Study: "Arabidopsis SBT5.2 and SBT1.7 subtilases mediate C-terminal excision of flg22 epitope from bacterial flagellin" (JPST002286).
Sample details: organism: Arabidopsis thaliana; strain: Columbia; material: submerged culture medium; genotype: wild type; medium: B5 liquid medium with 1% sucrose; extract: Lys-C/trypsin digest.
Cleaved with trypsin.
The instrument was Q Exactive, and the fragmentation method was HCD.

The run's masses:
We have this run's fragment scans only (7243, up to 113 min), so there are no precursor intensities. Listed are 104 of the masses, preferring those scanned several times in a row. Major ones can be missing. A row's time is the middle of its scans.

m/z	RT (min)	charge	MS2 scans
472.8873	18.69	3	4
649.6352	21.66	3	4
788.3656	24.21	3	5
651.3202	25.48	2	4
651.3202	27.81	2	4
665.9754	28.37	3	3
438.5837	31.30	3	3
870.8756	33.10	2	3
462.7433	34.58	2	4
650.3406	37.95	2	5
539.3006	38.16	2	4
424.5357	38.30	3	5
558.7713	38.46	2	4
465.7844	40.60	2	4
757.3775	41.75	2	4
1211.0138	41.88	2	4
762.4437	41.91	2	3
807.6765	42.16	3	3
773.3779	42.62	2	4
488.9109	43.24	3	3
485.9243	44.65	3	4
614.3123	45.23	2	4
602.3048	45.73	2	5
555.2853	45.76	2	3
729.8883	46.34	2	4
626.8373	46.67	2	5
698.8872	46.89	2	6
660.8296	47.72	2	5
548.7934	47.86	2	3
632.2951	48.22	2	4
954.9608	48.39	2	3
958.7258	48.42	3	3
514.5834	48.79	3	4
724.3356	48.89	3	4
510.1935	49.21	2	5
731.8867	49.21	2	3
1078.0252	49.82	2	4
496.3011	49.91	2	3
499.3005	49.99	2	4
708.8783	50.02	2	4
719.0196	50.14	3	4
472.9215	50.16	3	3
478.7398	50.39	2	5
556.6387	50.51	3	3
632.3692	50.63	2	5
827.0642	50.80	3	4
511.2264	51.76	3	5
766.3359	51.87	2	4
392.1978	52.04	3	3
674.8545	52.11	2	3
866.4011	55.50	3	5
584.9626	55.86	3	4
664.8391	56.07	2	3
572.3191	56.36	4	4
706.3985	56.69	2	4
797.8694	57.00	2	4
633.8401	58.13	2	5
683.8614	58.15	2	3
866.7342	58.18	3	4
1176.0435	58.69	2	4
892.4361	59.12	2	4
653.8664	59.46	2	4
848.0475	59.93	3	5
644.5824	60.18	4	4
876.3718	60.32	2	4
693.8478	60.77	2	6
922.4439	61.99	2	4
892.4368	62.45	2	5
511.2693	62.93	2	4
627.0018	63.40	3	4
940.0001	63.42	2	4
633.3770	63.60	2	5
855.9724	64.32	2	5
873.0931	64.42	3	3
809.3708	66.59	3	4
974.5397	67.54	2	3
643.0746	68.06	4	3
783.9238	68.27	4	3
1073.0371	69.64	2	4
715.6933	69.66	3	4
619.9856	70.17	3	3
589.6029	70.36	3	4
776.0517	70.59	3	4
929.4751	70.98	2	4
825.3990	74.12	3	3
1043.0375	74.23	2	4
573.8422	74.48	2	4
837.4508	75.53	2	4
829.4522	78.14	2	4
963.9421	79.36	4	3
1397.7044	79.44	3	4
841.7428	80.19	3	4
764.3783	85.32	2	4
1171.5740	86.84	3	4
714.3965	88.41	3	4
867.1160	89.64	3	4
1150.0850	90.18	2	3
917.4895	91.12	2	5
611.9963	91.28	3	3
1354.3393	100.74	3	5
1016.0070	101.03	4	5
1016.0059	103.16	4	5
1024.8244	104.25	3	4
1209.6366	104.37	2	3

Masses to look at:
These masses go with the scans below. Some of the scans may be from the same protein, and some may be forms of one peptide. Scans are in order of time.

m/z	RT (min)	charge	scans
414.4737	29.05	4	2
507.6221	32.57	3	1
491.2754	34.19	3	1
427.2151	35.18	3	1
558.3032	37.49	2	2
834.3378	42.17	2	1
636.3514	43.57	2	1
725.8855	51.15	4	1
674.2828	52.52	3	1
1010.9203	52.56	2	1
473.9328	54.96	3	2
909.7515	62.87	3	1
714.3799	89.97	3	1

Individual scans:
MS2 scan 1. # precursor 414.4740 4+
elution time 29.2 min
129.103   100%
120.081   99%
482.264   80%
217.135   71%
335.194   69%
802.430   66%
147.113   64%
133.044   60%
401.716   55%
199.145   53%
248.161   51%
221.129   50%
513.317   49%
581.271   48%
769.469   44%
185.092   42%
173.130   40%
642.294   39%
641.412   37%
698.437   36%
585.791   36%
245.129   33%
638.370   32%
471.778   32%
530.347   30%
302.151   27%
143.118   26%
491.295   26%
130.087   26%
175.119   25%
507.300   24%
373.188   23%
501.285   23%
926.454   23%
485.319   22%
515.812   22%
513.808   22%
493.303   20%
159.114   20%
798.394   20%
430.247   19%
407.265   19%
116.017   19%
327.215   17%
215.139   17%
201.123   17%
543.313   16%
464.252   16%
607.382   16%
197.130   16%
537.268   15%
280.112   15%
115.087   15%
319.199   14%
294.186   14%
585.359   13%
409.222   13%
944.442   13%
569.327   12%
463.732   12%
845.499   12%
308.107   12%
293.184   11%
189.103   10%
Proposed sequence: RVASVKPFGAC[+57.0215]FSTK
Chance of being right: 99%
Other possibilities: none found
Source protein: hypothetical protein (AT9943_LOCUS201, A0A7G2DQB0, Arabidopsis thaliana)
Labelled peaks: 147.11 -> y1, 248.16 -> y2, 335.19 -> y3, 482.26 -> y4, 642.29 -> y5, 327.22 -> b3, 513.32 -> b5, 641.41 -> b6, 471.78 -> b9++, 507.30 -> b10++, 129.10 -> y1-H2O, 130.09 -> y1-NH3, 464.25 -> y4-H2O, 485.32 -> a5, 302.15 -> internal-PFG, 373.19 -> internal-PFGA, 430.25 -> internal-KPFG, 120.08 -> imm. F, 133.04 -> imm. C(cam)

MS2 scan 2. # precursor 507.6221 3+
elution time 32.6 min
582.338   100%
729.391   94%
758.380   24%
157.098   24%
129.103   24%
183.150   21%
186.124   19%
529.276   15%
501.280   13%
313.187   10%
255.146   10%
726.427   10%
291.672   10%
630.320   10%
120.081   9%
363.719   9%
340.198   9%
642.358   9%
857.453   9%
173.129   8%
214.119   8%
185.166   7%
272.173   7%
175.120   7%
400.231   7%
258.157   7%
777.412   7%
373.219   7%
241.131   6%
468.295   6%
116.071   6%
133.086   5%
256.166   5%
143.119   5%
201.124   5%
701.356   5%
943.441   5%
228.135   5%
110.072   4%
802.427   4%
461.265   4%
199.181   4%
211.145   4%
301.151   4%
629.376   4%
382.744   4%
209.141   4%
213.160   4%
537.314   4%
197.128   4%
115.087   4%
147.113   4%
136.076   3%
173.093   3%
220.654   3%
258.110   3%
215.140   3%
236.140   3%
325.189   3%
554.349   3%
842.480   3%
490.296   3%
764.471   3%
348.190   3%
Proposed sequence: TRPLNPISIEQPR
Chance of being right: 99%
Other possibilities: none found
Source protein: Amine oxidase (T4C9.130, Q9STI2, Arabidopsis thaliana)
Labelled peaks: 175.12 -> y1, 272.17 -> y2, 400.23 -> y3, 529.28 -> y4, 642.36 -> y5, 729.39 -> y6, 842.48 -> y7, 258.16 -> b2, 468.30 -> b4, 582.34 -> b5, 291.67 -> b5++, 340.20 -> b6++, 255.15 -> y2-NH3, 461.27 -> y8-H2O++, 241.13 -> b2-NH3, 173.13 -> internal-IS-CO, 183.15 -> internal-PL-CO, 201.12 -> internal-IS, 211.15 -> internal-PL, 228.14 -> internal-LN, 258.11 -> internal-EQ, 325.19 -> internal-PLN

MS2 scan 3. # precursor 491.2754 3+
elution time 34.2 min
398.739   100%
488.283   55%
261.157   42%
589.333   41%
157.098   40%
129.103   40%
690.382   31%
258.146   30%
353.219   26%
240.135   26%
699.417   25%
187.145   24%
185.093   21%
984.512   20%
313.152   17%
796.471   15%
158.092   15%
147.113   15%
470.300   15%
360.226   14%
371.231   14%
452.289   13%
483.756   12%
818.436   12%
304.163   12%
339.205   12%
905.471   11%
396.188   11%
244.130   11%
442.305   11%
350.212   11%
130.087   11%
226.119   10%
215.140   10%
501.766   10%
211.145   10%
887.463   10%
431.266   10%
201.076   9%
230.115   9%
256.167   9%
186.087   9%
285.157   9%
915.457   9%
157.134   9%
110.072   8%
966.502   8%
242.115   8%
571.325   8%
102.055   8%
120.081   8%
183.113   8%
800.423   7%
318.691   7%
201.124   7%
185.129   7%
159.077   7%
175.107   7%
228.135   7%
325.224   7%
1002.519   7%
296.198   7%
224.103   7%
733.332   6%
Proposed sequence: VGVTLPSGATTGAVNK
Chance of being right: 99%
Other possibilities: none found
Source protein: Pilin (PSPTO_0927, Q888T9, Pseudomonas syringae)
Labelled peaks: 147.11 -> y1, 261.16 -> y2, 360.23 -> y3, 431.27 -> y4, 488.28 -> y5, 589.33 -> y6, 690.38 -> y7, 818.44 -> y9, 905.47 -> y10, 1002.52 -> y11, 501.77 -> y11++, 157.10 -> b2, 256.17 -> b3, 470.30 -> b5, 130.09 -> y1-NH3, 244.13 -> y2-NH3, 571.33 -> y6-H2O, 800.42 -> y9-H2O, 887.46 -> y10-H2O, 984.51 -> y11-H2O, 339.21 -> b4-H2O, 452.29 -> b5-H2O, 129.10 -> a2, 442.31 -> a5, 159.08 -> internal-TG, 183.11 -> internal-VT-H2O, 185.09 -> internal-PS, 187.15 -> internal-TL-CO, 201.12 -> internal-VT, 211.15 -> internal-LP, 215.14 -> internal-TL, 224.10 -> internal-PSG-H2O, 228.14 -> internal-GAV, 230.12 -> internal-GAT, 240.14 -> internal-GVT-H2O, 242.12 -> internal-PSG, 258.15 -> internal-GVT, 285.16 -> internal-AVN, 313.15 -> internal-PSGA, 371.23 -> internal-GVTL

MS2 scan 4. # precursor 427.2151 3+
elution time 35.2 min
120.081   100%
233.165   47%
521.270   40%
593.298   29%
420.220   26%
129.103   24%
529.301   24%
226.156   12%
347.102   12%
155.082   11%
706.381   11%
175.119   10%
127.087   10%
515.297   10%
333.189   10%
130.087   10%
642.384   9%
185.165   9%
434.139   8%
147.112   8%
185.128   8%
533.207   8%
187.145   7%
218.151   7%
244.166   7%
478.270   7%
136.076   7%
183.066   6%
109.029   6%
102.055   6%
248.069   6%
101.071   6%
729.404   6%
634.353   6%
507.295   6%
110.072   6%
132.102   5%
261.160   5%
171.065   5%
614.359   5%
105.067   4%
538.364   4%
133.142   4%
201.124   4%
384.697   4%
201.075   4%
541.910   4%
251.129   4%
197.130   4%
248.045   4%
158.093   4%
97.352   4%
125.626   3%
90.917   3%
Proposed sequence: VSC[+57.0215]ADILTSASR
Chance of being right: 99%
Other possibilities: none found
Source protein: Peroxidase 7 (PER7, Q9SY33, Arabidopsis thaliana)
Labelled peaks: 175.12 -> y1, 333.19 -> y3, 420.22 -> y4, 521.27 -> y5, 634.35 -> y6, 533.21 -> b5, 158.09 -> y1-NH3

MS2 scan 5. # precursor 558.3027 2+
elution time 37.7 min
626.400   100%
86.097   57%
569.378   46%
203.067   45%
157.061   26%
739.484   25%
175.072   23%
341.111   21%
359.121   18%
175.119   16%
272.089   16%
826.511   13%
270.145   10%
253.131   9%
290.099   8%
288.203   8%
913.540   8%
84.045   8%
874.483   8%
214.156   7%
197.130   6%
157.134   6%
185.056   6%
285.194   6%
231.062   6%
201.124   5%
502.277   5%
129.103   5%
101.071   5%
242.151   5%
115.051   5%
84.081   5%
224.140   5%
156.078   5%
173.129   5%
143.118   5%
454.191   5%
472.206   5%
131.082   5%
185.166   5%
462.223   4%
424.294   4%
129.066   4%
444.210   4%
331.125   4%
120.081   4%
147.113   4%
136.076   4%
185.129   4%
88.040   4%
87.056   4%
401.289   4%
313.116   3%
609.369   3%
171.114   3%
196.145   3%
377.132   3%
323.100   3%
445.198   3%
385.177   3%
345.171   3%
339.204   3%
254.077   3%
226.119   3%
Proposed sequence: SDSSLGPALLR
Chance of being right: 90%
Other possibilities: none found
Source protein: Peroxidase 7 (PER7, Q9SY33, Arabidopsis thaliana)
Labelled peaks: 175.12 -> y1, 288.20 -> y2, 401.29 -> y3, 569.38 -> y5, 285.19 -> y5++, 626.40 -> y6, 739.48 -> y7, 826.51 -> y8, 913.54 -> y9, 203.07 -> b2, 290.10 -> b3, 377.13 -> b4, 609.37 -> y6-NH3, 185.06 -> b2-H2O, 272.09 -> b3-H2O, 359.12 -> b4-H2O, 472.21 -> b5-H2O, 175.07 -> a2, 143.12 -> internal-LG-CO, 157.13 -> internal-AL-CO, 171.11 -> internal-LG, 173.13 -> internal-SL-CO, 185.13 -> internal-AL, 201.12 -> internal-SL, 226.12 -> internal-GPA, 339.20 -> internal-LGPA, 86.10 -> imm. L/I, 88.04 -> imm. D

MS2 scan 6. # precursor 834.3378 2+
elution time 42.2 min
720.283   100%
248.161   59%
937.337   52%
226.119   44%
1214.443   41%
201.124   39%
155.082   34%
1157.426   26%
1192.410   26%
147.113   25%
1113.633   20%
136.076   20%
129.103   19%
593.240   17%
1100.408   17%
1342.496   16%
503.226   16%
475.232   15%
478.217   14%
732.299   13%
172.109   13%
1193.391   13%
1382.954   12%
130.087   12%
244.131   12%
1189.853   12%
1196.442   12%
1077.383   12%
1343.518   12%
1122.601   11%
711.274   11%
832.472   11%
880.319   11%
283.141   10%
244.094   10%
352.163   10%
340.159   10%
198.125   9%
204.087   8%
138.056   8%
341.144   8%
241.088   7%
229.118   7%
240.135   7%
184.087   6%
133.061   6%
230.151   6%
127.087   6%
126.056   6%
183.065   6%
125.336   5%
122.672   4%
Proposed sequence: DLPGAGGYGGDDDDDTK
Chance of being right: 99%
Other possibilities: none found
Source protein: Peroxidase 7 (PER7, Q9SY33, Arabidopsis thaliana)
Labelled peaks: 147.11 -> y1, 248.16 -> y2, 478.22 -> y4, 593.24 -> y5, 880.32 -> y8, 937.34 -> y9, 1100.41 -> y10, 1157.43 -> y11, 1214.44 -> y12, 1342.50 -> y14, 720.28 -> y15++, 229.12 -> b2, 129.10 -> y1-H2O, 130.09 -> y1-NH3, 230.15 -> y2-H2O, 1196.44 -> y12-H2O, 711.27 -> y15-H2O++, 201.12 -> a2, 127.09 -> internal-PG-CO, 155.08 -> internal-PG, 226.12 -> internal-PGA, 283.14 -> internal-PGAG, 503.23 -> internal-PGAGGY, 136.08 -> imm. Y

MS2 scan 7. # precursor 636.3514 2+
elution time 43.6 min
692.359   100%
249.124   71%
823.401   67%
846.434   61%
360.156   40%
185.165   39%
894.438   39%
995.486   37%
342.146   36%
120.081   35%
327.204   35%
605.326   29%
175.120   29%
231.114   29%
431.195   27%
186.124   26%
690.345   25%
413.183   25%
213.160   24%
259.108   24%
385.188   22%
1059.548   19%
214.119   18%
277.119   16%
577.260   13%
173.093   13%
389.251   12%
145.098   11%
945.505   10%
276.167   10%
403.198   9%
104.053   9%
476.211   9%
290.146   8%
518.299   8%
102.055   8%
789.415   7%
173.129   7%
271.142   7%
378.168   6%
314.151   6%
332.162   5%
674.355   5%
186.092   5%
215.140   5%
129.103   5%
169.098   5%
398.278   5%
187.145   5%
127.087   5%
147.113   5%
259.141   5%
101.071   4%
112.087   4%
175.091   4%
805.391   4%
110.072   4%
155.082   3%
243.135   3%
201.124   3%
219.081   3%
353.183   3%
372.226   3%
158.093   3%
Proposed sequence: LVNVGVLTGEDR
Chance of being right: 99%
Other possibilities: none found
Source protein: Peroxidase 7 (PER7, Q9SY33, Arabidopsis thaliana)
Labelled peaks: 175.12 -> y1, 290.15 -> y2, 476.21 -> y4, 577.26 -> y5, 690.35 -> y6, 789.42 -> y7, 846.43 -> y8, 945.51 -> y9, 1059.55 -> y10, 213.16 -> b2, 327.20 -> b3, 158.09 -> y1-NH3, 185.17 -> a2, 271.14 -> internal-NVG, 102.06 -> imm. E, 112.09 -> imm. R-NH3
Another precursor seems to contribute: EFTAMSSELTR/2 at m/z 636.30, with 276.17 -> y2, 277.12 -> b2, 378.17 -> b3, 389.25 -> y3, 518.30 -> y4, 605.33 -> y5, 692.36 -> y6, 823.40 -> y7, 894.44 -> y8, 995.49 -> y9

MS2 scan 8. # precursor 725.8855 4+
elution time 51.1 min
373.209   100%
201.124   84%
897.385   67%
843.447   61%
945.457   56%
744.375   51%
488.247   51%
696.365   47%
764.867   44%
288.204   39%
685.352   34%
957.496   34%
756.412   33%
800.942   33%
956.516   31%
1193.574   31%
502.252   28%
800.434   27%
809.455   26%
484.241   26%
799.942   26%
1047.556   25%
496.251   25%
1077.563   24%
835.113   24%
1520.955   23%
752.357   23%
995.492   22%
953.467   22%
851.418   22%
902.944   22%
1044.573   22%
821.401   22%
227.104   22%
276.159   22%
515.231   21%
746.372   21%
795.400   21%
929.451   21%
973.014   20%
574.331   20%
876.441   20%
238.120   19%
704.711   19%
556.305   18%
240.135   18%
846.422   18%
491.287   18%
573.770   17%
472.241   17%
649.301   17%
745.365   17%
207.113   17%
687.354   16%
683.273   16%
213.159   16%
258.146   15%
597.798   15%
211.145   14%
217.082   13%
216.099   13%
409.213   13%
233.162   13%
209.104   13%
Proposed sequence: SILSSHALFTSGTPHALHTVVLEEPEK
Chance of being right: 90%
Other possibilities: none found
Source protein: Amine oxidase (T4C9.130, Q9STI2, Arabidopsis thaliana)
Labelled peaks: 276.16 -> y2, 373.21 -> y3, 502.25 -> y4, 744.38 -> y6, 843.45 -> y7, 799.94 -> y14++, 973.01 -> y18++, 201.12 -> b2, 696.37 -> b7, 809.46 -> b8, 956.52 -> b9, 800.43 -> b23+++, 258.15 -> y2-H2O, 484.24 -> y4-H2O, 795.40 -> b16-H2O++, 556.31 -> internal-PHALH

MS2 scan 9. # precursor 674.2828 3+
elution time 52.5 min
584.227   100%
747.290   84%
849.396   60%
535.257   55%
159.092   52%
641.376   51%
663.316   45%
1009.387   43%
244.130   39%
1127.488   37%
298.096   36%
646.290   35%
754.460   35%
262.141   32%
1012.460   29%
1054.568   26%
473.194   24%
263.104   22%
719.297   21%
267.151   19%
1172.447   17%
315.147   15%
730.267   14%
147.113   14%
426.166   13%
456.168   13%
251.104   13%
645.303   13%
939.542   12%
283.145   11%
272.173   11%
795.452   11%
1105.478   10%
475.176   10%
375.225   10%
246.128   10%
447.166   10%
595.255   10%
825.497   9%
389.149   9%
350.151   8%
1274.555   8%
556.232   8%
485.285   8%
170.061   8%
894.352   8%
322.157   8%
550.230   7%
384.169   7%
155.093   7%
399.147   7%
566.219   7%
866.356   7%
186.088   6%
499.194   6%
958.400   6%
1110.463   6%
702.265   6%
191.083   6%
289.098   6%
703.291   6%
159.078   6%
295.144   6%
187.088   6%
Proposed sequence: HC[+57.0215]TGQYFDYWQC[+57.0215]IDK
Chance of being right: 99%
Other possibilities: none found
Source protein: Cytochrome b-c1 complex subunit 6-1, mitochondrial (QCR6-1, Q0WWE3, Arabidopsis thaliana)
Labelled peaks: 147.11 -> y1, 262.14 -> y2, 375.23 -> y3, 535.26 -> y4, 663.32 -> y5, 849.40 -> y6, 1012.46 -> y7, 1127.49 -> y8, 1274.56 -> y9, 298.10 -> b2, 399.15 -> b3, 456.17 -> b4, 584.23 -> b5, 747.29 -> b6, 894.35 -> b7, 1009.39 -> b8, 1172.45 -> b9, 244.13 -> y2-H2O, 645.30 -> y5-H2O, 646.29 -> y5-NH3, 1110.46 -> y8-NH3, 566.22 -> b5-H2O, 730.27 -> b6-NH3, 556.23 -> a5, 719.30 -> a6, 159.08 -> internal-TG, 186.09 -> internal-GQ, 263.10 -> internal-FD, 289.10 -> internal-QC[+57.0215], 315.15 -> internal-WQ, 322.16 -> internal-YW-CO, 350.15 -> internal-YW, 389.15 -> internal-C[+57.0215]ID, 426.17 -> internal-YFD, 447.17 -> internal-C[+57.0215]TGQ, 475.18 -> internal-WQC[+57.0215], 159.09 -> imm. W
Another precursor seems to contribute: FFDNAIGVNVPR/2 at m/z 674.85, with 272.17 -> y2, 295.14 -> b2, 485.29 -> y4, 595.26 -> b5, 641.38 -> y6, 754.46 -> y7, 825.50 -> y8, 939.54 -> y9, 1054.57 -> y10

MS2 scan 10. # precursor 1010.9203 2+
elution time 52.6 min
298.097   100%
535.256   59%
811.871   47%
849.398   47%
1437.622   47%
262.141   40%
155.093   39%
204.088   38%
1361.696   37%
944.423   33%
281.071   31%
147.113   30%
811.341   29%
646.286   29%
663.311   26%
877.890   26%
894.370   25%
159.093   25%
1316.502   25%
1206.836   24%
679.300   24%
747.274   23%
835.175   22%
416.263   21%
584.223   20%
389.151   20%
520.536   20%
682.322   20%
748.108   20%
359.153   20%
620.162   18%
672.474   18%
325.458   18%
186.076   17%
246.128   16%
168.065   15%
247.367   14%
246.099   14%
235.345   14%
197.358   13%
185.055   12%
Same neutral mass as scan 9, in a different charge state and at about the same time. Recurring here: scan 9's b5, b6, b7, y1, y2, y4, y5 and y6.
Proposed sequence: HC[+57.0215]TGQYFDYWQC[+57.0215]IDK
Chance of being right: 99%
Other possibilities: none found
Source protein: Cytochrome b-c1 complex subunit 6-1, mitochondrial (QCR6-1, Q0WWE3, Arabidopsis thaliana)
Labelled peaks: 147.11 -> y1, 262.14 -> y2, 535.26 -> y4, 663.31 -> y5, 849.40 -> y6, 1437.62 -> y10, 298.10 -> b2, 584.22 -> b5, 747.27 -> b6, 894.37 -> b7, 646.29 -> y5-NH3, 389.15 -> internal-C[+57.0215]ID, 159.09 -> imm. W

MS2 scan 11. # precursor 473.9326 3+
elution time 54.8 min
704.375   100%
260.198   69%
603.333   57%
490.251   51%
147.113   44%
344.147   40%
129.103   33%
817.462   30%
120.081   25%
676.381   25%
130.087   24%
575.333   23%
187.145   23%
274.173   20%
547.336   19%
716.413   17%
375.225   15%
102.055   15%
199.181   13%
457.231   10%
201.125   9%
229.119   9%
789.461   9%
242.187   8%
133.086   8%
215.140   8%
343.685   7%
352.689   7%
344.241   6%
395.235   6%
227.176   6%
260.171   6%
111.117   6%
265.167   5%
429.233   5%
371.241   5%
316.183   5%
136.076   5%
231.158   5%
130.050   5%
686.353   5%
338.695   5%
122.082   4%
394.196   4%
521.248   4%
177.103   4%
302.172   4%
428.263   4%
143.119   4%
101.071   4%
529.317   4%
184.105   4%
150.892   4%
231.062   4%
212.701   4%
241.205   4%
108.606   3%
Proposed sequence: TLRGFELIDDIK
Chance of being right: 99%
Other possibilities: none found
Source protein: Peroxidase 7 (PER7, Q9SY33, Arabidopsis thaliana)
Labelled peaks: 147.11 -> y1, 260.20 -> y2, 375.23 -> y3, 490.25 -> y4, 603.33 -> y5, 302.17 -> y5++, 215.14 -> b2, 371.24 -> b3, 428.26 -> b4, 575.33 -> b5, 704.38 -> b6, 352.69 -> b6++, 817.46 -> b7, 129.10 -> y1-H2O, 130.09 -> y1-NH3, 242.19 -> y2-H2O, 343.69 -> b6-H2O++, 187.15 -> a2, 547.34 -> a5, 676.38 -> a6, 789.46 -> a7, 199.18 -> internal-LI-CO, 201.13 -> internal-ID-CO, 227.18 -> internal-LI, 229.12 -> internal-ID, 231.06 -> internal-DD, 344.15 -> internal-IDD, 457.23 -> internal-LIDD, 102.06 -> imm. E, 120.08 -> imm. F

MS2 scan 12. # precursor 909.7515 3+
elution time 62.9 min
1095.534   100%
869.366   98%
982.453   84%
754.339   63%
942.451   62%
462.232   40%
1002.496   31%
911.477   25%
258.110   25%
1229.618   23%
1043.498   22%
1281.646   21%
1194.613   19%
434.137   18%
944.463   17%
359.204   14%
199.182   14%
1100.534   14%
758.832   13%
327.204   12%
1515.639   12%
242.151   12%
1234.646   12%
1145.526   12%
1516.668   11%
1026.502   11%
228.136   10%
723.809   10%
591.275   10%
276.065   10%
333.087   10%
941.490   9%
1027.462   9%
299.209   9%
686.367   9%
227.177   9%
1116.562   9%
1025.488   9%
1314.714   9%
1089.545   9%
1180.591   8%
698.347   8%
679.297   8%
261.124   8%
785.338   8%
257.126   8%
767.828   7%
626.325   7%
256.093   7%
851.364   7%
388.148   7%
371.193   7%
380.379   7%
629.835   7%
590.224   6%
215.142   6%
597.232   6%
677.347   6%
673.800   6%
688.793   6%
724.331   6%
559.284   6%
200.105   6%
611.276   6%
Proposed sequence: LIFHDC[+57.0215]GVTGC[+57.0215]DASVLLDYEGTER
Chance of being right: 99%
Other possibilities: none found
Source protein: Peroxidase 7 (PER7, Q9SY33, Arabidopsis thaliana)
Labelled peaks: 462.23 -> y4, 591.28 -> y5, 754.34 -> y6, 869.37 -> y7, 982.45 -> y8, 1095.53 -> y9, 1194.61 -> y10, 1281.65 -> y11, 785.34 -> y21+++, 227.18 -> b2, 626.33 -> b5, 942.45 -> b8, 1043.50 -> b9, 1100.53 -> b10, 723.81 -> b13++, 851.36 -> y7-H2O, 1025.49 -> b9-H2O, 679.30 -> b12-H2O++, 1515.64 -> b14-H2O, 199.18 -> a2, 276.07 -> internal-DC[+57.0215], 333.09 -> internal-DC[+57.0215]G, 434.14 -> internal-TGC[+57.0215]D

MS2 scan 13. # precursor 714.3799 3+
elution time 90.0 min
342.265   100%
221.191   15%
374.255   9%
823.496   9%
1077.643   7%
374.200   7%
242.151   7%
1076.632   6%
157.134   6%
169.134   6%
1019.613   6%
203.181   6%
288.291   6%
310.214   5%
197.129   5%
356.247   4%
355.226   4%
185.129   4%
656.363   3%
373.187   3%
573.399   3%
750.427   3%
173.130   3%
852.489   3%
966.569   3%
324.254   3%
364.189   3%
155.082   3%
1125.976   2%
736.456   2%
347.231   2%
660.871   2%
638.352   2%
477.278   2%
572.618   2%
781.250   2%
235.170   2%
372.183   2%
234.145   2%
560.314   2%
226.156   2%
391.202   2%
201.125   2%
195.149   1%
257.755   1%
Proposed sequence: unknown
A peptide near this m/z would explain some peaks: ALGVDTVPVLVGPVSYLLLSK/3 at m/z 714.09, with 185.13 -> b2, 234.15 -> y2, 242.15 -> b3, 347.23 -> y3, 573.40 -> y5, 656.36 -> b7, 736.46 -> y6, 823.50 -> y7, 1019.61 -> y9, 1076.63 -> y10

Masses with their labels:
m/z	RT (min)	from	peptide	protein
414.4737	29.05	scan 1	RVASVKPFGAC[+57.0215]FSTK	hypothetical protein (A0A7G2DQB0)
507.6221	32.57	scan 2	TRPLNPISIEQPR	T4C9.130
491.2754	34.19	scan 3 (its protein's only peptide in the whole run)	VGVTLPSGATTGAVNK	Pilin (Q888T9) (rests on one peptide)
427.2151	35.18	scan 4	VSC[+57.0215]ADILTSASR	PER7
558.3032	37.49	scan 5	SDSSLGPALLR	PER7
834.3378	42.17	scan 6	DLPGAGGYGGDDDDDTK	PER7
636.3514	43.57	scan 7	LVNVGVLTGEDR	PER7
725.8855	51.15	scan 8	SILSSHALFTSGTPHALHTVVLEEPEK	T4C9.130
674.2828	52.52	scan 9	HC[+57.0215]TGQYFDYWQC[+57.0215]IDK	QCR6-1
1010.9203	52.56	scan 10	HC[+57.0215]TGQYFDYWQC[+57.0215]IDK	QCR6-1
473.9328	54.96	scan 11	TLRGFELIDDIK	PER7
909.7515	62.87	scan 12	LIFHDC[+57.0215]GVTGC[+57.0215]DASVLLDYEGTER	PER7
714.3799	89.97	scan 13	unlabelled	-

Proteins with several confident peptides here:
- Scans 2 and 8: 2 peptides of Amine oxidase (T4C9.130, Q9STI2, Arabidopsis thaliana). These scans cover residues 112-138 and 307-319 of its 756 residues.
- Scans 4, 5, 6, 7, 11 and 12: 6 peptides of Peroxidase 7 (PER7, Q9SY33, Arabidopsis thaliana). These scans cover residues 26-42, 77-111, 118-129, 140-151 and 322-333 of its 349 residues.